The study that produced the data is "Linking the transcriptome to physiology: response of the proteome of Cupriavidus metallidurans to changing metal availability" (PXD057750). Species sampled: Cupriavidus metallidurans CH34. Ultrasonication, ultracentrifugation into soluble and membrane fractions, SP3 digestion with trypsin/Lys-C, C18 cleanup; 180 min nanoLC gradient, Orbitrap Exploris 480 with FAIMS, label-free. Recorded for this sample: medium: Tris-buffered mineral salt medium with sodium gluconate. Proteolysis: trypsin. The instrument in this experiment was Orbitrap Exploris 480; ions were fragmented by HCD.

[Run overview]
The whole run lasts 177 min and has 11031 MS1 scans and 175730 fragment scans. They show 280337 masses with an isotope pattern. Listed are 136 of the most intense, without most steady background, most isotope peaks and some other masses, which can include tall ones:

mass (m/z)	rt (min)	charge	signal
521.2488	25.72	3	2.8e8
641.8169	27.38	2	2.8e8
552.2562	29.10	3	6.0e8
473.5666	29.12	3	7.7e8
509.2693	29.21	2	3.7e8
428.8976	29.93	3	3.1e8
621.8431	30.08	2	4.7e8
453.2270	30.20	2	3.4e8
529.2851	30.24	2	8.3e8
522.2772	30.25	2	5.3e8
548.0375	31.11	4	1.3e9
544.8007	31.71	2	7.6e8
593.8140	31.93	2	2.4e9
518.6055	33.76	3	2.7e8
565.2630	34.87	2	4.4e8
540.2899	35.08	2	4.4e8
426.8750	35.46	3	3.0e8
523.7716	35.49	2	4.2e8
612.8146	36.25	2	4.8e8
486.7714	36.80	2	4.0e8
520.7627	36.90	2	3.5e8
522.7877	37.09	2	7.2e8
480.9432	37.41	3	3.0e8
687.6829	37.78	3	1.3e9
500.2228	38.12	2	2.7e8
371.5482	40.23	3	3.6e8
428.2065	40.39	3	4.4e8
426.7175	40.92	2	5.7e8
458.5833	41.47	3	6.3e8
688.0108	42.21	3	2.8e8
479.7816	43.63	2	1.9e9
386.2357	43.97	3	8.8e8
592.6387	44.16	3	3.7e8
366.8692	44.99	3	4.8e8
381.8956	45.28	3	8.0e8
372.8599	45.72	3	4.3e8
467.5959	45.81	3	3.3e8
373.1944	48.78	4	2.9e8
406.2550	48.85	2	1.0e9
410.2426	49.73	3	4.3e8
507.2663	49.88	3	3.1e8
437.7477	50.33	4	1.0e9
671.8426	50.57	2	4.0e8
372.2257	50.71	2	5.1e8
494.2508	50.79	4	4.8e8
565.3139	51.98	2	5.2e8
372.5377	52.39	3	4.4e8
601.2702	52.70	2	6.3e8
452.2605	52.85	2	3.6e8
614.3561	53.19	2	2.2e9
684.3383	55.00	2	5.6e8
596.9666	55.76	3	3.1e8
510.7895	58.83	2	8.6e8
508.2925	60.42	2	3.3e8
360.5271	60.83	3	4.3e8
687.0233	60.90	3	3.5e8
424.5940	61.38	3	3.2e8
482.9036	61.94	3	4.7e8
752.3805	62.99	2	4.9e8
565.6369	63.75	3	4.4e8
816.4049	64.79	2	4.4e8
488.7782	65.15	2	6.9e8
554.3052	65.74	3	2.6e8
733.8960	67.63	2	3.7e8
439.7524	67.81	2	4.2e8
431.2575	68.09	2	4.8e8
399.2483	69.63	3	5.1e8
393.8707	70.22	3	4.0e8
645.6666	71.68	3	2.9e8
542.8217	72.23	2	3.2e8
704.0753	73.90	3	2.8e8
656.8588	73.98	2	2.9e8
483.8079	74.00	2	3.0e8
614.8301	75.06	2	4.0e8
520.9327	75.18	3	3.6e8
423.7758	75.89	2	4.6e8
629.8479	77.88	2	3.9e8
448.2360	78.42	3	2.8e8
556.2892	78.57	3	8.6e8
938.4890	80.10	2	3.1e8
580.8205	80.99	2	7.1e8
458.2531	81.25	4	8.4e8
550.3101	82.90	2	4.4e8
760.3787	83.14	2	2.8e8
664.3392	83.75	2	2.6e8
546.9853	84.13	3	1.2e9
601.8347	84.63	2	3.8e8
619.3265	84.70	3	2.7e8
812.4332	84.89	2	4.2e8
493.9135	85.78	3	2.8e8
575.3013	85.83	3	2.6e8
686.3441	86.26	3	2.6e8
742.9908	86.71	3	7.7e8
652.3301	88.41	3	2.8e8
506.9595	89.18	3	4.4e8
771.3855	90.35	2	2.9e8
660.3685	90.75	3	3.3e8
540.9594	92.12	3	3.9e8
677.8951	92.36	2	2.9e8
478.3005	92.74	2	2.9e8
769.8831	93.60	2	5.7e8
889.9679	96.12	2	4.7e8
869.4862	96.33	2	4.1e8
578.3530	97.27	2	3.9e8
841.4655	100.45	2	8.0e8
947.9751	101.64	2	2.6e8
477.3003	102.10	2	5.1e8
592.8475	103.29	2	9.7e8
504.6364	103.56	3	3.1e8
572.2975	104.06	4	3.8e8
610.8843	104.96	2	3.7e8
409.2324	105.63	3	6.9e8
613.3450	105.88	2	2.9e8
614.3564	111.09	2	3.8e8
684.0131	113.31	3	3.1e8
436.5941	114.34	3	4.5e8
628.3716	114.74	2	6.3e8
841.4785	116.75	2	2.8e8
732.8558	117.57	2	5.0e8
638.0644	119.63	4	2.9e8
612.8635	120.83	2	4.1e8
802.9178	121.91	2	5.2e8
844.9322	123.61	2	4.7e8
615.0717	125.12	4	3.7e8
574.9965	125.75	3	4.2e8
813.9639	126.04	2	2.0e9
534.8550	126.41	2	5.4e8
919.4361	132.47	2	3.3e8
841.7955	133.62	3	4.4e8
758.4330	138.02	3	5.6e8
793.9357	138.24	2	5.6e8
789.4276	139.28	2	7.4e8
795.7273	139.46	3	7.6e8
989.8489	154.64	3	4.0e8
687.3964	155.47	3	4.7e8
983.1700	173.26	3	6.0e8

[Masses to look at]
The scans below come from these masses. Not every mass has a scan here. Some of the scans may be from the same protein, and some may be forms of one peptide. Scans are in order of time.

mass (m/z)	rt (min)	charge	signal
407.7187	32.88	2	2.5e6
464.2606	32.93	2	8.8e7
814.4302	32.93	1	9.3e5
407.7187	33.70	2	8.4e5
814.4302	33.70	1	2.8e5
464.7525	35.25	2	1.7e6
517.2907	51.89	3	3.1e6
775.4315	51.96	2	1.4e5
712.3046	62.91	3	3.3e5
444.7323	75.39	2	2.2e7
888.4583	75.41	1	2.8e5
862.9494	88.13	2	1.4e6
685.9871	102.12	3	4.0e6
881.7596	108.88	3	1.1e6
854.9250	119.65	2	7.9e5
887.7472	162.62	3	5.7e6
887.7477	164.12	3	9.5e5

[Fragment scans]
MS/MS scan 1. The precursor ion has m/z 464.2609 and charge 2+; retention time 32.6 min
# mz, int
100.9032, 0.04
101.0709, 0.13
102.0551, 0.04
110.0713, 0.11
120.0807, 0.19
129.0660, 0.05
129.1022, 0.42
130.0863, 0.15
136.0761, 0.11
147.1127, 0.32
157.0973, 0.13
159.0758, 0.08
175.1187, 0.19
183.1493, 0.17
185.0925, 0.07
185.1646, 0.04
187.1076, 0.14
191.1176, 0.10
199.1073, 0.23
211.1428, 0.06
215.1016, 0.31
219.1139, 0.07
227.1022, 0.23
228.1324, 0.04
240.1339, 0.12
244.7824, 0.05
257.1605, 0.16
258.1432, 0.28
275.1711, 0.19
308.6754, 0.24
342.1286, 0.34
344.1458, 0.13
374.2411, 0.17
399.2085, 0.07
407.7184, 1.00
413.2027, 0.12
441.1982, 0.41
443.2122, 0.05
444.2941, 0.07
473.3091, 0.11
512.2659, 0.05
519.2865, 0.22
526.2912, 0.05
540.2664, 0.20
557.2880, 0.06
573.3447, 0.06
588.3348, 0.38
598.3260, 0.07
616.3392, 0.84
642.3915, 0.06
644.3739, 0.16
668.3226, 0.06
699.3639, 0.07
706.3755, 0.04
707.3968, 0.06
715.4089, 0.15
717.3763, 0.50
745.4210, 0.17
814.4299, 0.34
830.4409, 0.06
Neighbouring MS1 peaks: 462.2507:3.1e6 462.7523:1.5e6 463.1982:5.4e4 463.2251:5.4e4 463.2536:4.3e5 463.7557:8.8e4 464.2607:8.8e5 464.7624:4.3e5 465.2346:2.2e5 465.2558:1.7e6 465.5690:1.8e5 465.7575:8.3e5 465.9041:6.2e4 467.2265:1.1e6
Best candidate: LPEDVVQK
Reliability: 0.99
Other possibilities: nothing close
From: Phosphoribosylaminoimidazole-succinocarboxamide synthase (purC, Q1LR36)
Assigned peaks:
imm Q: 101.07
imm E: 102.06
y1-H2O: 129.10
y1-NH3: 130.09
y1: 147.11
a2: 183.15
b2: 211.14
y2-H2O: 257.16
y2-NH3: 258.14
y2: 275.17
PED internal: 342.13
EDV internal: 344.15
y3: 374.24
y7-NH3++: 399.21
y7++: 407.72
PEDV internal: 441.20
EDVV internal: 443.21
y4: 473.31
PEDVV internal: 540.27
y5: 588.33
PEDVVQ internal: 668.32
y6-H2O: 699.36
y6: 717.38
y7: 814.43

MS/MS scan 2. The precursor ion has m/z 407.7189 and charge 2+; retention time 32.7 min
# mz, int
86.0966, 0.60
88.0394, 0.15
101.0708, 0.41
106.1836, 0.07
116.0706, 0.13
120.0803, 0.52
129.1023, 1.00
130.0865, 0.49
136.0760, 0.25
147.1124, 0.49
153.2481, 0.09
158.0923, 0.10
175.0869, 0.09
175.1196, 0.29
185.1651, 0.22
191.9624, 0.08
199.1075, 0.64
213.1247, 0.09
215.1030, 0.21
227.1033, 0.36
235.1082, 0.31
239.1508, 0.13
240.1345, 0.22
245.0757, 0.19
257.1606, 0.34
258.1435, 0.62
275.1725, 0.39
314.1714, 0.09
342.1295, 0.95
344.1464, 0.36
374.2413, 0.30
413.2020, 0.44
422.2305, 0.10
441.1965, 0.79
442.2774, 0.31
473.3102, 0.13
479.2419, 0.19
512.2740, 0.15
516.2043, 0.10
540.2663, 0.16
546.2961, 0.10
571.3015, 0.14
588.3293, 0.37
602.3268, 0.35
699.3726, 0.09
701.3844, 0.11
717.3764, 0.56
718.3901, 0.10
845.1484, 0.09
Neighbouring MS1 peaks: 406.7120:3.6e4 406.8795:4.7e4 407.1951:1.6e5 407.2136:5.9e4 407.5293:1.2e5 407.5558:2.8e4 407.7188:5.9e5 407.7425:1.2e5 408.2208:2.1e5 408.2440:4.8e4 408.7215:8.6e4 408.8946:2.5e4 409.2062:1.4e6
Compared with scan 1, this peptide measures about 113.08 Da lighter. The peaks in common include that scan's y1, y2, y3, y4, y5 and y6.
Best candidate: PEDVVQK
Reliability: 0.99
Other possibilities: nothing close
From: Phosphoribosylaminoimidazole-succinocarboxamide synthase (purC, Q1LR36)
Assigned peaks:
imm D: 88.04
imm Q: 101.07
y1-H2O: 129.10
y1-NH3: 130.09
y1: 147.11
a2: 199.11
DV internal: 215.10
b2: 227.10
ED internal: 245.08
y2-H2O: 257.16
y2-NH3: 258.14
y2: 275.17
DVV internal: 314.17
b3: 342.13
EDV internal: 344.15
y3: 374.24
a4: 413.20
b4: 441.20
y4: 473.31
a5: 512.27
b5: 540.27
y5-NH3: 571.30
y5: 588.33
y6-H2O: 699.37
y6: 717.38

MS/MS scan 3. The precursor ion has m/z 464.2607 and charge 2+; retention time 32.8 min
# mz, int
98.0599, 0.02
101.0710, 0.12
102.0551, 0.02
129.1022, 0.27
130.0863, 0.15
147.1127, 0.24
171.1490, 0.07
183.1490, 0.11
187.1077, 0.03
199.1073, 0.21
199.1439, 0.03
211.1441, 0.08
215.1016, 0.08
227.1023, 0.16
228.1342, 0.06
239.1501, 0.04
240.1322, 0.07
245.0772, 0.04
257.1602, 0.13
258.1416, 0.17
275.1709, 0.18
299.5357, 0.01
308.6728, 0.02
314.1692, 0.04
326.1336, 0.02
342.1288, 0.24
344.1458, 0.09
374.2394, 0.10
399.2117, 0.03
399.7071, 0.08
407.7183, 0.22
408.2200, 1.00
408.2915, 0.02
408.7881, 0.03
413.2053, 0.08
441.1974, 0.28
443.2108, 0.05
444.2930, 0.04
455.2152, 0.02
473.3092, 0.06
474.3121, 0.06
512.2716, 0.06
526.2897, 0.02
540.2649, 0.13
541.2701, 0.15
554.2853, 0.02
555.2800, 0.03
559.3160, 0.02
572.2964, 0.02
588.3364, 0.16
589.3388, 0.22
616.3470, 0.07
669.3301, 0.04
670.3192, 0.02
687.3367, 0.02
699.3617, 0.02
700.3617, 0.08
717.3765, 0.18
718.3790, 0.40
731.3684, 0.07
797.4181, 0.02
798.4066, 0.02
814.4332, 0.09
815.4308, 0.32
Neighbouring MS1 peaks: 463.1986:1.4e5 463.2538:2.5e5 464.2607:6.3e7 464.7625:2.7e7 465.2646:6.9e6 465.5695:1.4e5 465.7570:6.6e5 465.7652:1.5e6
Same precursor as scan 1 and at about the same time. The peaks in common include scan 1's y1, y2, y3, y4, y5, y6, y7 and y7++.
Best candidate: LPEDVVQK
Reliability: 0.99
Other possibilities: nothing close
From: Phosphoribosylaminoimidazole-succinocarboxamide synthase (purC, Q1LR36)
Assigned peaks:
imm Q: 101.07
imm E: 102.06
y1-H2O: 129.10
y1-NH3: 130.09
y1: 147.11
a2: 183.15
b2: 211.14
y2-H2O: 257.16
y2-NH3: 258.14
y2: 275.17
DVV internal: 314.17
EDV-H2O internal: 326.13
PED internal: 342.13
EDV internal: 344.15
y3: 374.24
y7++: 407.72
PEDV internal: 441.20
EDVV internal: 443.21
b4: 455.22
y4: 473.31
a5: 526.29
PEDVV internal: 540.26
b5: 554.29
y5: 588.34
y6-H2O: 699.36
y6: 717.38
y7: 814.43

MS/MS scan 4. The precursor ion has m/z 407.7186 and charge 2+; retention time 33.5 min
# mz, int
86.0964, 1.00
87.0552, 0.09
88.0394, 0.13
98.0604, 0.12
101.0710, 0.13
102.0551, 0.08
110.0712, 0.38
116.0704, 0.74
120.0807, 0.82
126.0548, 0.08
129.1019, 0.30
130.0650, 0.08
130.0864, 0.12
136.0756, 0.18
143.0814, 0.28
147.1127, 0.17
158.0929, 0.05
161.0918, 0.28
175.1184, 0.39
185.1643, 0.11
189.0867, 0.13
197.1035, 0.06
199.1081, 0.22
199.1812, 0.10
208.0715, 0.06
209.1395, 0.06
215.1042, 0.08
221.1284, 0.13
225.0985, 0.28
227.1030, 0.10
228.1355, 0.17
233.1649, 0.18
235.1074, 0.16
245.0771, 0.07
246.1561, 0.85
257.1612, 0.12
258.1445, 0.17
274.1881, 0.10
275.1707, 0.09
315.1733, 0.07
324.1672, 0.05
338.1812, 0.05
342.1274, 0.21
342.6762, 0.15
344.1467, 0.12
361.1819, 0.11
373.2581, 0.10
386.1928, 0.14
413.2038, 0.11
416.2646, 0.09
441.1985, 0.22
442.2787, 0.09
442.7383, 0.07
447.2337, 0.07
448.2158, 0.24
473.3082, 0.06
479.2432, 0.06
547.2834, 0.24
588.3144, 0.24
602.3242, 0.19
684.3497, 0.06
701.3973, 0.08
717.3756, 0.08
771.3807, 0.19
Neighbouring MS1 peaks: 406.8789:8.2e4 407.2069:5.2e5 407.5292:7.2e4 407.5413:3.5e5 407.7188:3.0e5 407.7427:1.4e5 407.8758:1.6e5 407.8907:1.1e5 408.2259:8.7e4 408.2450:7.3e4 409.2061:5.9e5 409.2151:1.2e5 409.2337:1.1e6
Same precursor as scan 2. Recurring here: that scan's b2, b3, b4, y1, y2, y4 and y6.
Best candidate: PEDVVQK
Reliability: 0.90
Other possibilities: nothing close
From: Phosphoribosylaminoimidazole-succinocarboxamide synthase (purC, Q1LR36)
Assigned peaks:
imm D: 88.04
imm Q: 101.07
imm E: 102.06
y1-H2O: 129.10
y1-NH3: 130.09
y1: 147.11
a2: 199.11
b2: 227.10
y2-H2O: 257.16
y2-NH3: 258.14
y2: 275.17
b3: 342.13
a4: 413.20
b4: 441.20
y4: 473.31
y6: 717.38

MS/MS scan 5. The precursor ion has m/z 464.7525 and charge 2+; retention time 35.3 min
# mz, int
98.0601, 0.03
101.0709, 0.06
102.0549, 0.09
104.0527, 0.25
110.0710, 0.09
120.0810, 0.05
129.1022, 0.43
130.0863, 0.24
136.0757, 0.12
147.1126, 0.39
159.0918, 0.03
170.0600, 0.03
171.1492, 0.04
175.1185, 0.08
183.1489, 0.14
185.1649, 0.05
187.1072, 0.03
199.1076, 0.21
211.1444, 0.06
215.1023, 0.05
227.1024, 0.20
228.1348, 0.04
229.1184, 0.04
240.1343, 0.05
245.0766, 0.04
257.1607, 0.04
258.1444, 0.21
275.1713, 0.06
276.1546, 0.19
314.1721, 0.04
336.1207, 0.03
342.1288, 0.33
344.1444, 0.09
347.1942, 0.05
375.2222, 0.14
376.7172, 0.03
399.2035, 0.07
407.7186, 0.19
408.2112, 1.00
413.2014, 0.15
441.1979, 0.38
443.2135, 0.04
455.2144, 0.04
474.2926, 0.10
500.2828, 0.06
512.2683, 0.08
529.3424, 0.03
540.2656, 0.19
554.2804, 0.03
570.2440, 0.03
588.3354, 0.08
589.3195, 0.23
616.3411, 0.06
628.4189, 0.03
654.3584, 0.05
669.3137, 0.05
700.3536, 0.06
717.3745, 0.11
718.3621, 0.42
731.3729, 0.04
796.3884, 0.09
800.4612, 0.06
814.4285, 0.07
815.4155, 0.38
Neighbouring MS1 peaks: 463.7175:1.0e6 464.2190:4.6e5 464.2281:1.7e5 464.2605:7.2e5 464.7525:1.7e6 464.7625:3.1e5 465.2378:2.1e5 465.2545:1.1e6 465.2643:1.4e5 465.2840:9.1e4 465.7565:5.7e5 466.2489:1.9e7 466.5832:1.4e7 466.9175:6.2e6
Against scan 1, this peptide measures about 0.98 Da heavier. The peaks in common include that scan's b2 and y1. Shifted by that mass: that scan's y2 to 276.15, y3 to 375.22, y4 to 474.29, y5 to 589.32, y6 to 718.36.
Best candidate: LPEDVVQ[Deamidated]K
Reliability: 0.90
Other possibilities: nothing close
From: Phosphoribosylaminoimidazole-succinocarboxamide synthase (purC, Q1LR36)
Assigned peaks:
imm E: 102.05
y1-H2O: 129.10
y1-NH3: 130.09
y1: 147.11
a2: 183.15
DV-CO internal: 187.11
PE-CO internal: 199.11
b2: 211.14
DV internal: 215.10
PE internal: 227.10
VQ[Deamidated] internal: 229.12
ED internal: 245.08
y2-H2O: 258.14
y2: 276.15
DVV internal: 314.17
PED internal: 342.13
EDV internal: 344.14
y3: 375.22
y7-H2O++: 399.20
y7++: 408.21
PEDV internal: 441.20
EDVV internal: 443.21
b4: 455.21
y4: 474.29
PEDVV internal: 540.27
b5: 554.28
y5: 589.32
PEDVVQ[Deamidated] internal: 669.31
y6-H2O: 700.35
y6: 718.36
y7: 815.42

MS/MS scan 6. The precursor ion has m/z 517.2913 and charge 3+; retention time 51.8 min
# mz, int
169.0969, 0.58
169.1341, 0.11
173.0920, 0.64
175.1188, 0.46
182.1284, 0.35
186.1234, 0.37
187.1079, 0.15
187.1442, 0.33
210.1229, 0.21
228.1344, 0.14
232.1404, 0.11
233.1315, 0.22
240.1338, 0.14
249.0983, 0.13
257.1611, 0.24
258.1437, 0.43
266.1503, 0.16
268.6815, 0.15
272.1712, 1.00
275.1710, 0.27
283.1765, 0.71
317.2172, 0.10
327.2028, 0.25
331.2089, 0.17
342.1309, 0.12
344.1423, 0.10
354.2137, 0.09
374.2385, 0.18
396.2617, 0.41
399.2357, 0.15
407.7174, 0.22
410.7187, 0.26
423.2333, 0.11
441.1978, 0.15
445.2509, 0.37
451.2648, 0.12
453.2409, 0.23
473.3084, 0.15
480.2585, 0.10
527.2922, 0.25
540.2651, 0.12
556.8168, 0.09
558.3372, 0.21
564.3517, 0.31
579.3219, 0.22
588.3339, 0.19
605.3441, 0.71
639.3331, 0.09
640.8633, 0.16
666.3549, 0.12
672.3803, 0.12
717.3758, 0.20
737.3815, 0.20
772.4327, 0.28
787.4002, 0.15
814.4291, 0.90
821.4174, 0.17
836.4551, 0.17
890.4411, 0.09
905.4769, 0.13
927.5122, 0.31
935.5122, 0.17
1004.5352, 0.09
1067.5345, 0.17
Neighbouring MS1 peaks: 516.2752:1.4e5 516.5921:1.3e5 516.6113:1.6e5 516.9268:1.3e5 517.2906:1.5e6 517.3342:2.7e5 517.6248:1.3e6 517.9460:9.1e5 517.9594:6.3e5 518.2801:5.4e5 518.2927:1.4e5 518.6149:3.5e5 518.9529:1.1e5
Compared with scan 1, this peptide measures about 622.34 Da heavier. Shared peaks include scan 1's y2, y3, y4, y5, y6, y7 and y7++.
Best candidate: TAPAPK[Carbamidomethyl]LPEDVVQK
Reliability: 0.90
Other possibilities: nothing close
From: Phosphoribosylaminoimidazole-succinocarboxamide synthase (purC, Q1LR36)
Assigned peaks:
b2: 173.09
APA internal: 240.13
y2-H2O: 257.16
y2-NH3: 258.14
PAP internal: 266.15
y2: 275.17
VVQ internal: 327.20
PED internal: 342.13
EDV internal: 344.14
APK[Carbamidomethyl] internal: 354.21
y3: 374.24
PK[Carbamidomethyl]L internal: 396.26
y7++: 407.72
PEDV internal: 441.20
PAPK[Carbamidomethyl] internal: 451.26
y4: 473.31
PEDVV internal: 540.27
y9++: 556.82
PAPK[Carbamidomethyl]L internal: 564.35
y5: 588.33
y10++: 605.34
y11++: 640.86
y6: 717.38
PK[Carbamidomethyl]LPED internal: 737.38
y7: 814.43
y8: 927.51

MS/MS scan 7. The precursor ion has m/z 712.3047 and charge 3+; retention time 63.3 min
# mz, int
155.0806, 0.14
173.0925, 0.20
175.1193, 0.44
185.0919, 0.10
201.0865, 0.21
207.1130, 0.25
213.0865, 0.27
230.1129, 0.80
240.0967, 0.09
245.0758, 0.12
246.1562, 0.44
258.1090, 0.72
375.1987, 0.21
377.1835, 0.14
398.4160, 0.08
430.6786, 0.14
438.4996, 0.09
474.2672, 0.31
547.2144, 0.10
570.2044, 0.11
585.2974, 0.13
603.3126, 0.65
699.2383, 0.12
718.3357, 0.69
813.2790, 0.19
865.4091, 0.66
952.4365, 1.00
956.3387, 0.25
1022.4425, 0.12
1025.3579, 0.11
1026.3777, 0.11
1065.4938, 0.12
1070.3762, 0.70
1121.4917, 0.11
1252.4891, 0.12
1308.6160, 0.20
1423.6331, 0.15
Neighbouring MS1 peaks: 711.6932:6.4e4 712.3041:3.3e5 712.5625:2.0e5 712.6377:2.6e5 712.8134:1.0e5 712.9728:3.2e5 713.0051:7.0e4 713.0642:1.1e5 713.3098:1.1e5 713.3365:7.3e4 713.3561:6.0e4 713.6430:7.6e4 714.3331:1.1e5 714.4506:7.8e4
Best candidate: [Carbamidomethyl]-AEMGEHDENISFDEVEAR
Reliability: 0.60
Other possibilities: AEMGEH[Carbamidomethyl]DENISFDEVEAR, probability 0.05
The site of the modification is ambiguous.
From: Phosphoribosylaminoimidazole-succinocarboxamide synthase (purC, Q1LR36), if the peptide is right
Assigned peaks, assuming the first:
EA-CO internal: 173.09
y1: 175.12
EA internal: 201.09
a2: 230.11
b2-H2O: 240.10
DE internal: 245.08
y2: 246.16
b2: 258.11
y3: 375.20
y4: 474.27
y5-H2O: 585.30
y5: 603.31
y6: 718.34
y7: 865.41
y8: 952.44
b8: 956.34
b9: 1070.38
b11-H2O: 1252.49
y11: 1308.62
y12: 1423.63

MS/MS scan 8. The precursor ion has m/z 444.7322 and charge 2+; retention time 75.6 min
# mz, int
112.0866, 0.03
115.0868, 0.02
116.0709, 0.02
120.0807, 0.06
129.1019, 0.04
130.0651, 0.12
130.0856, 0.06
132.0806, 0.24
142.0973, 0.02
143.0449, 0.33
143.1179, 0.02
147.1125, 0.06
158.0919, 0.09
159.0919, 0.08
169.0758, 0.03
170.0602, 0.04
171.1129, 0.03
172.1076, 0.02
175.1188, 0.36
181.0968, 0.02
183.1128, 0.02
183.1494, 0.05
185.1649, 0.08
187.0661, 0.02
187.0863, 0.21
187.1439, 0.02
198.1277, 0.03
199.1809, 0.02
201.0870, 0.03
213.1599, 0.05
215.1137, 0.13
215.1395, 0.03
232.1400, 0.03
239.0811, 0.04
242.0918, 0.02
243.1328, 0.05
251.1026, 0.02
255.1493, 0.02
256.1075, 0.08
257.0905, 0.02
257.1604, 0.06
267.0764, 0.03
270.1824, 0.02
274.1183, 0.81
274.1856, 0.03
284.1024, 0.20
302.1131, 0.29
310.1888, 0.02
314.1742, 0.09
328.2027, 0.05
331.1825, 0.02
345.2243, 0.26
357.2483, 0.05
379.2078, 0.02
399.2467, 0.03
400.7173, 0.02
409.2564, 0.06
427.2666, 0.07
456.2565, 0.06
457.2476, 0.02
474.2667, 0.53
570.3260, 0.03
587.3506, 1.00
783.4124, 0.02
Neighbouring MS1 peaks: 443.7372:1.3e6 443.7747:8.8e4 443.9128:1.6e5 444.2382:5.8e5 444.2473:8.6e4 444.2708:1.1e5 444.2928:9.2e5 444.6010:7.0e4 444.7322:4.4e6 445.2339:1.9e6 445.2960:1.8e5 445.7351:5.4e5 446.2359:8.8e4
Best candidate: DWLEAVR
Reliability: 0.99
Other possibilities: nothing close
From: Phosphoribosylaminoimidazole-succinocarboxamide synthase (purC, Q1LR36)
Assigned peaks:
imm R-NH3: 112.09
AV-CO internal: 143.12
y1-NH3: 158.09
imm W: 159.09
AV internal: 171.11
y1: 175.12
EA internal: 201.09
LE-CO internal: 215.14
LE internal: 243.13
y2-NH3: 257.16
a2: 274.12
y2: 274.19
b2-H2O: 284.10
b2: 302.11
y3: 345.22
y4-H2O: 456.26
y4: 474.27
y5-NH3: 570.33
y5: 587.35

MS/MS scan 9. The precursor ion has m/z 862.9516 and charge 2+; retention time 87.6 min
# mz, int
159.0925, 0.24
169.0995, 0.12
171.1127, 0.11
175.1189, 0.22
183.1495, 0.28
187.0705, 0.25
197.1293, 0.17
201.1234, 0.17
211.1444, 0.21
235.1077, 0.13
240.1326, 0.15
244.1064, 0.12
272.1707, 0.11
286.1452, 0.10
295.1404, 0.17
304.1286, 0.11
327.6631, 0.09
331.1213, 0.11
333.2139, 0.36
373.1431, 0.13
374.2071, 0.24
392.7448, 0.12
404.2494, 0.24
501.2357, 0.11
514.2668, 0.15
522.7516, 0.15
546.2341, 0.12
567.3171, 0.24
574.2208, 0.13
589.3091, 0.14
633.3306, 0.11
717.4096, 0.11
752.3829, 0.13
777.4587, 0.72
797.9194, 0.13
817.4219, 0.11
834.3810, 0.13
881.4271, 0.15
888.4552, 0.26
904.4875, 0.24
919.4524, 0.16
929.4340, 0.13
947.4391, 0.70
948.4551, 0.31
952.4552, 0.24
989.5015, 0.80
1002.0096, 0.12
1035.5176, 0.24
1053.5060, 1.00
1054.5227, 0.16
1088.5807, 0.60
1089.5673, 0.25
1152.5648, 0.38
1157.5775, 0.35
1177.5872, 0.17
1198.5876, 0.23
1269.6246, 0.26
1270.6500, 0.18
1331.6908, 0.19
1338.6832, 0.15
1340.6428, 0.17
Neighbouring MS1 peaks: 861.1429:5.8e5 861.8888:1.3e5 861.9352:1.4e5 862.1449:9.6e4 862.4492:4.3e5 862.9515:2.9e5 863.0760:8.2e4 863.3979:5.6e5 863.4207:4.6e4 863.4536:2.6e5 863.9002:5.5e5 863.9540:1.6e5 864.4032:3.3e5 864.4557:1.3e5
Best candidate: unknown

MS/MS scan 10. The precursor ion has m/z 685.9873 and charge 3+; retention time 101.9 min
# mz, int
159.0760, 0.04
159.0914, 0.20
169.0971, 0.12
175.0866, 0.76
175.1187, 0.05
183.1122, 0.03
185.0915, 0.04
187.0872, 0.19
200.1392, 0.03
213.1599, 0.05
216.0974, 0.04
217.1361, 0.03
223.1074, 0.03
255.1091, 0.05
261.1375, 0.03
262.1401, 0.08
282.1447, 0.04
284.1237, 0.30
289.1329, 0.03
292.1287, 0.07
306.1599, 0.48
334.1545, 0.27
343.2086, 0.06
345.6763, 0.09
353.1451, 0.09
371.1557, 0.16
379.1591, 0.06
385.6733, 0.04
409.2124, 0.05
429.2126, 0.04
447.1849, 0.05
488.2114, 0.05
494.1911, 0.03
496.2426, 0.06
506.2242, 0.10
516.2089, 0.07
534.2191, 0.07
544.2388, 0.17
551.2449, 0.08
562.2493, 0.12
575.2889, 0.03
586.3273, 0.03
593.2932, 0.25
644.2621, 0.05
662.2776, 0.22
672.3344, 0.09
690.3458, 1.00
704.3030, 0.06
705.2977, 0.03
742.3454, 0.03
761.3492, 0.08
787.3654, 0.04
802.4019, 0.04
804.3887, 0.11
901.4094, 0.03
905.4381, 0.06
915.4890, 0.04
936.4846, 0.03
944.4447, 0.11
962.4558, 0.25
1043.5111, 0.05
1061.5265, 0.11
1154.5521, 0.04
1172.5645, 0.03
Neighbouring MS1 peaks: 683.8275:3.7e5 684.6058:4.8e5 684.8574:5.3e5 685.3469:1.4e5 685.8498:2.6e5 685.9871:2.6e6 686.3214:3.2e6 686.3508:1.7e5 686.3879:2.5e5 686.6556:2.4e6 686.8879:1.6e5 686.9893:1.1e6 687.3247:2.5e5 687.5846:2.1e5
Best candidate: FWPADSYQVGTNPPSFDK
Reliability: 0.99
Other possibilities: nothing close
From: Phosphoribosylaminoimidazole-succinocarboxamide synthase (purC, Q1LR36)
Assigned peaks:
GT internal: 159.08
imm W: 159.09
PA internal: 169.10
PS internal: 185.09
TN internal: 216.10
y2: 262.14
PPS internal: 282.14
PAD internal: 284.12
YQ internal: 292.13
a2: 306.16
b2: 334.15
y6++: 345.68
PADS internal: 371.16
SYQ internal: 379.16
y3: 409.21
PPSF internal: 429.21
PSFD internal: 447.18
DSYQ internal: 494.19
y4: 496.24
PADSY internal: 534.22
PPSFD internal: 544.24
y5: 593.29
PADSYQ internal: 662.28
y6-H2O: 672.33
y6: 690.35
b6: 704.30
y7-NH3: 787.37
y7: 804.39
y8: 905.44
y9-H2O: 944.44
y9: 962.46
y10-H2O: 1043.51
y10: 1061.53
y11-NH3: 1172.56

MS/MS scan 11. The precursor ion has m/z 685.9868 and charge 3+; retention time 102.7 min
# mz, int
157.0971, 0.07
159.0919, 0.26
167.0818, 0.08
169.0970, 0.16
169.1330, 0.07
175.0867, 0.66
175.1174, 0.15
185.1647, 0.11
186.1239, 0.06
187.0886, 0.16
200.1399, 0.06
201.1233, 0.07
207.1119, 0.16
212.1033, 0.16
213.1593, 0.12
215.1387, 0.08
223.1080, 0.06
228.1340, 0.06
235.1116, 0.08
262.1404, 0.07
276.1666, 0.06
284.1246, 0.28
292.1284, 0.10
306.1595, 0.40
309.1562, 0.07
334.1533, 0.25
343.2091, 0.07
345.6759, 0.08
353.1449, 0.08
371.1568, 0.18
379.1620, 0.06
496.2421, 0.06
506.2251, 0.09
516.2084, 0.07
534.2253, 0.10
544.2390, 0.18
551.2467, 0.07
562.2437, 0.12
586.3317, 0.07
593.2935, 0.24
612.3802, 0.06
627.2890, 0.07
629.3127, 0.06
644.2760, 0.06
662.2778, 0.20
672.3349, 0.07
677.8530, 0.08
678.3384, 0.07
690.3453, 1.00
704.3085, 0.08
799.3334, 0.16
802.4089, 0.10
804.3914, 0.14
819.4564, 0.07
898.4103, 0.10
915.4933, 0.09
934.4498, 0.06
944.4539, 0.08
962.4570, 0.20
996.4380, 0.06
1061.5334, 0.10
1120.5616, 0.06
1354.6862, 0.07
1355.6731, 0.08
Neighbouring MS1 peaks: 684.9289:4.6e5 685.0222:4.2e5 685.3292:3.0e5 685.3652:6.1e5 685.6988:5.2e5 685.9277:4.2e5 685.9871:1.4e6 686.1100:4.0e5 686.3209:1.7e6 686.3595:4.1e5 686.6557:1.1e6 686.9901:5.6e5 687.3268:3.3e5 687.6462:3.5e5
The same precursor as scan 10. Shared peaks include that scan's y2, y4, y5, y6, y6++, y7, y9 and y10.
Best candidate: FWPADSYQVGTNPPSFDK
Reliability: 0.99
Other possibilities: nothing close
From: Phosphoribosylaminoimidazole-succinocarboxamide synthase (purC, Q1LR36)
Assigned peaks:
imm W: 159.09
y2: 262.14
PAD internal: 284.12
a2: 306.16
NPP internal: 309.16
b2: 334.15
y6++: 345.68
PADS internal: 371.16
SYQ internal: 379.16
y4: 496.24
PPSFD internal: 544.24
y5: 593.29
PADSYQ internal: 662.28
y6-H2O: 672.33
y6: 690.35
b6: 704.31
y7: 804.39
y9-H2O: 944.45
y9: 962.46
y10: 1061.53

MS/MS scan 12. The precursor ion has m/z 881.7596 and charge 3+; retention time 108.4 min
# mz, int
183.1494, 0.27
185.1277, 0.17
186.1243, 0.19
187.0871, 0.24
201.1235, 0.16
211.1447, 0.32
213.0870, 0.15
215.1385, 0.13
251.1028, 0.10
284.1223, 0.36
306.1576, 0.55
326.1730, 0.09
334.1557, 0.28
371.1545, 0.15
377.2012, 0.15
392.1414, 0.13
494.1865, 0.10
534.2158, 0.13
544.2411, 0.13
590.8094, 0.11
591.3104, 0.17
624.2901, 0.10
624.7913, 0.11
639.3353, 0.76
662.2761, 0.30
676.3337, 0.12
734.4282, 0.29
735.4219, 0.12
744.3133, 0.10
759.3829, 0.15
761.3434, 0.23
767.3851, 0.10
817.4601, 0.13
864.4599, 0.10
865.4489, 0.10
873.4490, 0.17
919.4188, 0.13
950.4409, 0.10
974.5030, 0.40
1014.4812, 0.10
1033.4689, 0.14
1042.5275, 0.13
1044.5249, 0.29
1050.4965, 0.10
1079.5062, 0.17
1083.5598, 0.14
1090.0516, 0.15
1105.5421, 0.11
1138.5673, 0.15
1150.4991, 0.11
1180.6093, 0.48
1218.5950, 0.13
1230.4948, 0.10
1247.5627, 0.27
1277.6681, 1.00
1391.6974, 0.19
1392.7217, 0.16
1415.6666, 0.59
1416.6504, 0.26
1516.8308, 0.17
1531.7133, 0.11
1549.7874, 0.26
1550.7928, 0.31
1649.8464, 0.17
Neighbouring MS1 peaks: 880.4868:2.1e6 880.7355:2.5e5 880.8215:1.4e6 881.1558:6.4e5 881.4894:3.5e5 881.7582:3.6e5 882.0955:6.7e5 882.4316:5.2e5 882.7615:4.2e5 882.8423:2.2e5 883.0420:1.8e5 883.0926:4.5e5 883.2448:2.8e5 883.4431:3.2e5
Best candidate: FWPADSYQVGTNPPSFDK[Carbamidomethyl]QFVR
Reliability: 0.35
Other possibilities: nothing close
From: Phosphoribosylaminoimidazole-succinocarboxamide synthase (purC, Q1LR36), if the peptide is right
Assigned peaks:
PAD internal: 284.12
a2: 306.16
b2: 334.16
PADS internal: 371.15
DSYQ internal: 494.19
PADSY internal: 534.22
PPSFD internal: 544.24
y9++: 590.81
y10++: 639.34
PADSYQ internal: 662.28
y5: 734.43
y8: 1083.56
y9: 1180.61
y10: 1277.67
y11: 1391.70
y13: 1549.79
y13 iso1: 1550.79

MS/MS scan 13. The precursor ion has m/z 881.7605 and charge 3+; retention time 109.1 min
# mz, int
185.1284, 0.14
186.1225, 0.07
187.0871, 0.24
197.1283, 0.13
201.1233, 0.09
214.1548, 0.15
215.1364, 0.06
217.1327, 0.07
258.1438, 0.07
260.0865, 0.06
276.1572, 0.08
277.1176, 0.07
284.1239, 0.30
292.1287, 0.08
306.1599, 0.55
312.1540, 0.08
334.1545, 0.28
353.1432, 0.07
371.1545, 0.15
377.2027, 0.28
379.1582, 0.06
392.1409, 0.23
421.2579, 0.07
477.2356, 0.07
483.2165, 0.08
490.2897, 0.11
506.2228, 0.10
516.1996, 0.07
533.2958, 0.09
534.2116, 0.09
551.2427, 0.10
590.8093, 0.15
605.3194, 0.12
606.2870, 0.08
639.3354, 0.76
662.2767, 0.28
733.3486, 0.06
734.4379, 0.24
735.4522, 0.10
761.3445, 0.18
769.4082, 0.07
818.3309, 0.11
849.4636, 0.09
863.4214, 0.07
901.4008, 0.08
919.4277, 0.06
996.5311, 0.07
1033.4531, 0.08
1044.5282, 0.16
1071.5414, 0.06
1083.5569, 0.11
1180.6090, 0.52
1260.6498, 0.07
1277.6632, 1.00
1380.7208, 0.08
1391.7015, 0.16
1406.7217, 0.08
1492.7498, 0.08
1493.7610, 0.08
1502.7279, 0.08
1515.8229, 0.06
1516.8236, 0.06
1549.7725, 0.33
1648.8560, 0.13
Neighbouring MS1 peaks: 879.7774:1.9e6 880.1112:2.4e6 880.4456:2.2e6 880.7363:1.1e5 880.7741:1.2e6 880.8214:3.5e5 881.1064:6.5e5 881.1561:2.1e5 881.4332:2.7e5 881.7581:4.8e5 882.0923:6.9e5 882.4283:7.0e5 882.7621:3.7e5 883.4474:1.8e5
Relative to scan 10, the neutral mass is about 587.32 Da heavier. Recurring here: that scan's b2. Moved by the same mass: that scan's y2 to 849.46 (y6 here), y3 to 996.53 (y7 here), y4 to 1083.56 (y8 here), y5 to 1180.61 (y9 here), y6 to 1277.66 (y10 here).
Best candidate: FWPADSYQVGTNPPSFDK[Carbamidomethyl]QFVR
Reliability: 0.70
Other possibilities: nothing close
From: Phosphoribosylaminoimidazole-succinocarboxamide synthase (purC, Q1LR36), if the peptide is right
Assigned peaks:
VGT internal: 258.14
PAD internal: 284.12
YQ internal: 292.13
a2: 306.16
b2: 334.15
PADS internal: 371.15
SYQ internal: 379.16
y3: 421.26
y9++: 590.81
y10++: 639.34
PADSYQ internal: 662.28
y5: 734.44
y6: 849.46
y7: 996.53
y8: 1083.56
y9: 1180.61
y10-NH3: 1260.65
y10: 1277.66
y11: 1391.70
y12: 1492.75
y12 iso1: 1493.76
y13: 1549.77
y14: 1648.86

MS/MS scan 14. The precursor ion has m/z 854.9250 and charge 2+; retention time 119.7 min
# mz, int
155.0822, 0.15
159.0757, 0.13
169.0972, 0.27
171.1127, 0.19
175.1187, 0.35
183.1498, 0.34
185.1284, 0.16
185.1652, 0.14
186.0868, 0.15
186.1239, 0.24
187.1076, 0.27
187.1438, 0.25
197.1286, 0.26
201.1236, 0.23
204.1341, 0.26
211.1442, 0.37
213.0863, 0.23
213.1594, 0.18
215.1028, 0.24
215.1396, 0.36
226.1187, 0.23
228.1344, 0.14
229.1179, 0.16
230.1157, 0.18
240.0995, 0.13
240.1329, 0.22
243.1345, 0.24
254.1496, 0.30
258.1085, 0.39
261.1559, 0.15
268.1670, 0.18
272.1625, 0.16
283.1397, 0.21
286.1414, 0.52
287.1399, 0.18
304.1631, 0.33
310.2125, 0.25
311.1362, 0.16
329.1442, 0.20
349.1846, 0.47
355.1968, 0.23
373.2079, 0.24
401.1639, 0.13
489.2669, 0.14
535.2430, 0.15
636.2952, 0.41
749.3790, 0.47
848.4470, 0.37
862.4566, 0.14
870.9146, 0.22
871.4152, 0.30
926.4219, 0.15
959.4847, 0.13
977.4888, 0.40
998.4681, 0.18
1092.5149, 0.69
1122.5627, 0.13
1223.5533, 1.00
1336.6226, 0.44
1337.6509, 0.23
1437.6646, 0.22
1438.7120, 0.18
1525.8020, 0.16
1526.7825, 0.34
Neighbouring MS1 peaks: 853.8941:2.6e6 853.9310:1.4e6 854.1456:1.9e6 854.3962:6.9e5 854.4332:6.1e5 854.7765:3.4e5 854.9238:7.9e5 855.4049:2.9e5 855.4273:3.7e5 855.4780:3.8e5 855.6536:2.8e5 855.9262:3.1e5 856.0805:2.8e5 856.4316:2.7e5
Best candidate: GTLTLMDEVLTADSSR
Reliability: 0.99
Other possibilities: nothing close
From: Phosphoribosylaminoimidazole-succinocarboxamide synthase (purC, Q1LR36)
Assigned peaks:
b2: 159.08
y1: 175.12
b3-H2O: 254.15
b3: 272.16
y3: 349.18
b4-H2O: 355.20
b4: 373.21
y5: 535.24
y6: 636.30
y7: 749.38
y8: 848.45
y9-H2O: 959.48
y9: 977.49
y10: 1092.51
y11: 1223.55

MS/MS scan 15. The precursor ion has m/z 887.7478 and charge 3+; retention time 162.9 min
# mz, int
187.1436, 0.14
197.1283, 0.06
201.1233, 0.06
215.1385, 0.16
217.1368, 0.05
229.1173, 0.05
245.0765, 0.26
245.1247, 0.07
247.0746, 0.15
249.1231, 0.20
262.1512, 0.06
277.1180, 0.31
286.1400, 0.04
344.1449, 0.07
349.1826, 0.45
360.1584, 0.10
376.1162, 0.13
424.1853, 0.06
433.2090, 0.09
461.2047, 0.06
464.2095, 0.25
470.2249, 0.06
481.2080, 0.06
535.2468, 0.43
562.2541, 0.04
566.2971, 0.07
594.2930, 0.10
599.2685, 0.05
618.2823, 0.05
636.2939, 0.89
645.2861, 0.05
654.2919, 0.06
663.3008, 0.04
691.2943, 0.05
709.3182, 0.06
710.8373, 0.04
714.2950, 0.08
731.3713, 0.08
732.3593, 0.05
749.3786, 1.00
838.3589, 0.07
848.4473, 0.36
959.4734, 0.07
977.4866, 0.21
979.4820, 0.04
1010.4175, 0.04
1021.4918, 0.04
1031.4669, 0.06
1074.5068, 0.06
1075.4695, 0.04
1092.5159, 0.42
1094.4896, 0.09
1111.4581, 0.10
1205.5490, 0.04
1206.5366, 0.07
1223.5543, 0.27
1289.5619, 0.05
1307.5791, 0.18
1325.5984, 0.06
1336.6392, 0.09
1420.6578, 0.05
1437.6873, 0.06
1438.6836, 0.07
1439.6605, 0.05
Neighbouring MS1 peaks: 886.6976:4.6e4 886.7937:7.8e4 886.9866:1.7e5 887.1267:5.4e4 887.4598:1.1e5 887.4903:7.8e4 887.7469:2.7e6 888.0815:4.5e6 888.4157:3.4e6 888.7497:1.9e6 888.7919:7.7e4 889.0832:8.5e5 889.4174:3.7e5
Against scan 14, the neutral mass is about 952.39 Da heavier. Recurring here: scan 14's y3, y5, y6, y7, y8, y9, y10 and y11. Shifted by that mass: scan 14's b2 to 1111.46 (b10 here), b4 to 1325.60 (b12 here).
Best candidate: FEFGLDEN[Deamidated]GTLTLMDEVLTADSSR
Reliability: 0.95
Other possibilities: nothing close
From: Phosphoribosylaminoimidazole-succinocarboxamide synthase (purC, Q1LR36)
Assigned peaks:
TL-CO internal: 187.14
TL-H2O internal: 197.13
LD-CO internal: 201.12
TL internal: 215.14
LD internal: 229.12
DE internal: 245.08
y2-NH3: 245.12
MD internal: 247.07
a2: 249.12
y2: 262.15
b2: 277.12
GLD internal: 286.14
DEV internal: 344.14
y3: 349.18
LMD internal: 360.16
MDE internal: 376.12
b3: 424.19
FGLD internal: 433.21
TLMD internal: 461.20
y4: 464.21
b4: 481.21
y5: 535.25
a5: 566.30
b5: 594.29
y6-H2O: 618.28
y6: 636.29
b6: 709.32
y13-NH3++: 710.84
y7-H2O: 731.37
y7: 749.38
b7: 838.36
y8: 848.45
y9-H2O: 959.47
y9: 977.49
b9: 1010.42
y10-H2O: 1074.51
y10: 1092.52
b10: 1111.46
y11-H2O: 1205.55
b11-H2O: 1206.54
y11: 1223.55
b12-H2O: 1307.58
b12: 1325.60
y12: 1336.64
b13-H2O: 1420.66
y13: 1437.69
b13: 1438.68

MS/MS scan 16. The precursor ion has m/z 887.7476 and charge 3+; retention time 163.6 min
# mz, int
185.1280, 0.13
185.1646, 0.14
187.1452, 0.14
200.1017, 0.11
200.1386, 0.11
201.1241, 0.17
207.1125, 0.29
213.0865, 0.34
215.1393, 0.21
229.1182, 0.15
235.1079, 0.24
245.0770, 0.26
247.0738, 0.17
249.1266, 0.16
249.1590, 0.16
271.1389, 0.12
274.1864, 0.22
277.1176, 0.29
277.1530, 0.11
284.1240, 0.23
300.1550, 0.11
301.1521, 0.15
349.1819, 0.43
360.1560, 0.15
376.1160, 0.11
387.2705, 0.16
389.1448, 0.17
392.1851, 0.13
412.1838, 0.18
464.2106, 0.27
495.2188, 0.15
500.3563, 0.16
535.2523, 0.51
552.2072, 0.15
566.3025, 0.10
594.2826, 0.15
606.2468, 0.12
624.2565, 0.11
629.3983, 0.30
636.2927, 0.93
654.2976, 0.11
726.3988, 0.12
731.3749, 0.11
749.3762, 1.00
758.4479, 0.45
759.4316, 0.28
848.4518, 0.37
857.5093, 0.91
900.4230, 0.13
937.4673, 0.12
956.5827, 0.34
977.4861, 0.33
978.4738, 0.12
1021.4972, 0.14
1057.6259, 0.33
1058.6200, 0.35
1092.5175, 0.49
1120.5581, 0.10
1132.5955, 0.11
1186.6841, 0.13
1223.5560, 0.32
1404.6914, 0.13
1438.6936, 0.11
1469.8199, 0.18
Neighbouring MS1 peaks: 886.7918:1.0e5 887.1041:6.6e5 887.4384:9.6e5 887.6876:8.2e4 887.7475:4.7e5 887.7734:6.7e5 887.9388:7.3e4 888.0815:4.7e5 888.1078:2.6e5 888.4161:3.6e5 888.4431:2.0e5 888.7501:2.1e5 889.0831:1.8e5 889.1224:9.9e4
Same precursor as scan 15. The peaks in common include that scan's y4, y5, y6, y7, y8, y9, y10 and y11.
Best candidate: FEFGLDEN[Deamidated]GTLTLMDEVLTADSSR
Reliability: 0.90
Other possibilities: nothing close
From: Phosphoribosylaminoimidazole-succinocarboxamide synthase (purC, Q1LR36)
Assigned peaks:
a2: 249.13
b2: 277.12
y3: 349.18
LMD internal: 360.16
MDE internal: 376.12
y4: 464.21
y5: 535.25
b5: 594.28
y6: 636.29
y7-H2O: 731.37
y7: 749.38
y8: 848.45
y9: 977.49
y10: 1092.52
y11: 1223.56

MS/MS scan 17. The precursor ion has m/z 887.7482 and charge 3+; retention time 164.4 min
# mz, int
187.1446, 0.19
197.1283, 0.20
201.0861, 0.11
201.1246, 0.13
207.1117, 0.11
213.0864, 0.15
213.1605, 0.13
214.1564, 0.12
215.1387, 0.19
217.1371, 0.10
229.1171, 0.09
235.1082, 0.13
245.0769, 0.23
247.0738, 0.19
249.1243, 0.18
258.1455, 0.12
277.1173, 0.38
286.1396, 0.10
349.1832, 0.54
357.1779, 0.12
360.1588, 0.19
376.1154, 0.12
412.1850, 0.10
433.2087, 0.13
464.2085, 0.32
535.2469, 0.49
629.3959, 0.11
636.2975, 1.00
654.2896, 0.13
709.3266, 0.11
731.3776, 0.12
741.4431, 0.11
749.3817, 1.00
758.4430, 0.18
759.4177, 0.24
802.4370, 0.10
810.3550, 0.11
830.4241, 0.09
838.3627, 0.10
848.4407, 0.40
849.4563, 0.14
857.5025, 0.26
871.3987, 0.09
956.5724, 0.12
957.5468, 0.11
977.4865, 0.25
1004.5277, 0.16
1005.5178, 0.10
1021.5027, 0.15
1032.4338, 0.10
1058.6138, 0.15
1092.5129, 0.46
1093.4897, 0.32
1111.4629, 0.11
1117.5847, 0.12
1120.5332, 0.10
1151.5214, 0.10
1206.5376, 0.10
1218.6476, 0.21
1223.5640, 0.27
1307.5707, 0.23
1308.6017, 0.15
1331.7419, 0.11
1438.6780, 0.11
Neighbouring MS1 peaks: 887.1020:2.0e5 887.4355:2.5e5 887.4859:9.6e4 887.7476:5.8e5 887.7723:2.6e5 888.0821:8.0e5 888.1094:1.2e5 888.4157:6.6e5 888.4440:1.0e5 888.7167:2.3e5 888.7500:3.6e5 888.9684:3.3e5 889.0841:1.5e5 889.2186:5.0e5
Same precursor as scan 15, but 2 min later. Shared peaks include scan 15's y4, y5, y6, y7, y8, y9, y10 and y11.
Best candidate: FEFGLDEN[Deamidated]GTLTLMDEVLTADSSR
Reliability: 0.90
Other possibilities: nothing close
From: Phosphoribosylaminoimidazole-succinocarboxamide synthase (purC, Q1LR36)
Assigned peaks:
TL-CO internal: 187.14
TL-H2O internal: 197.13
LD-CO internal: 201.12
VL internal: 213.16
TL internal: 215.14
LD internal: 229.12
DE internal: 245.08
MD internal: 247.07
a2: 249.12
b2: 277.12
GLD internal: 286.14
y3: 349.18
LMD internal: 360.16
MDE internal: 376.12
FGLD internal: 433.21
y4: 464.21
y5: 535.25
y6: 636.30
b6: 709.33
y7-H2O: 731.38
y7: 749.38
y8-H2O: 830.42
b7: 838.36
y8: 848.44
y9: 977.49
y10: 1092.51
b10: 1111.46
b11-H2O: 1206.54
y11: 1223.56
b12-H2O: 1307.57
b13: 1438.68

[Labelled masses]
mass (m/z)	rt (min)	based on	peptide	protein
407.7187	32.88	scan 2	PEDVVQK	purC
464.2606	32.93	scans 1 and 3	LPEDVVQK	purC
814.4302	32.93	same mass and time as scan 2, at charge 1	PEDVVQK	purC
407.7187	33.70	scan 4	PEDVVQK	purC
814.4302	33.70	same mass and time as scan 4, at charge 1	PEDVVQK	purC
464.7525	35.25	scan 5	LPEDVVQ[Deamidated]K	purC
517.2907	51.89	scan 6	TAPAPK[Carbamidomethyl]LPEDVVQK	purC
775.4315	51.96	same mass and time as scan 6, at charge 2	TAPAPK[Carbamidomethyl]LPEDVVQK	purC
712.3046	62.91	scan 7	[Carbamidomethyl]-AEMGEHDENISFDEVEAR (uncertain)	purC, if the peptide is right
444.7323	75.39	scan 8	DWLEAVR	purC
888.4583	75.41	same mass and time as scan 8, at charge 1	DWLEAVR	purC
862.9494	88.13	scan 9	unknown	-
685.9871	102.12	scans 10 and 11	FWPADSYQVGTNPPSFDK	purC
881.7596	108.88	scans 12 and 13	FWPADSYQVGTNPPSFDK[Carbamidomethyl]QFVR (uncertain)	purC, if the peptide is right
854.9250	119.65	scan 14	GTLTLMDEVLTADSSR	purC
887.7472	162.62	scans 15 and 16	FEFGLDEN[Deamidated]GTLTLMDEVLTADSSR	purC
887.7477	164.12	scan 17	FEFGLDEN[Deamidated]GTLTLMDEVLTADSSR	purC

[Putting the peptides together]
- Scans 1, 2, 3, 4, 5, 6, 8, 10, 11, 14, 15, 16 and 17: 7 peptides of Phosphoribosylaminoimidazole-succinocarboxamide synthase (purC, Q1LR36). These scans cover residues 210-251, 256-262 and 271-284 of its 302 residues. Scans 7, 12 and 13 may belong here too.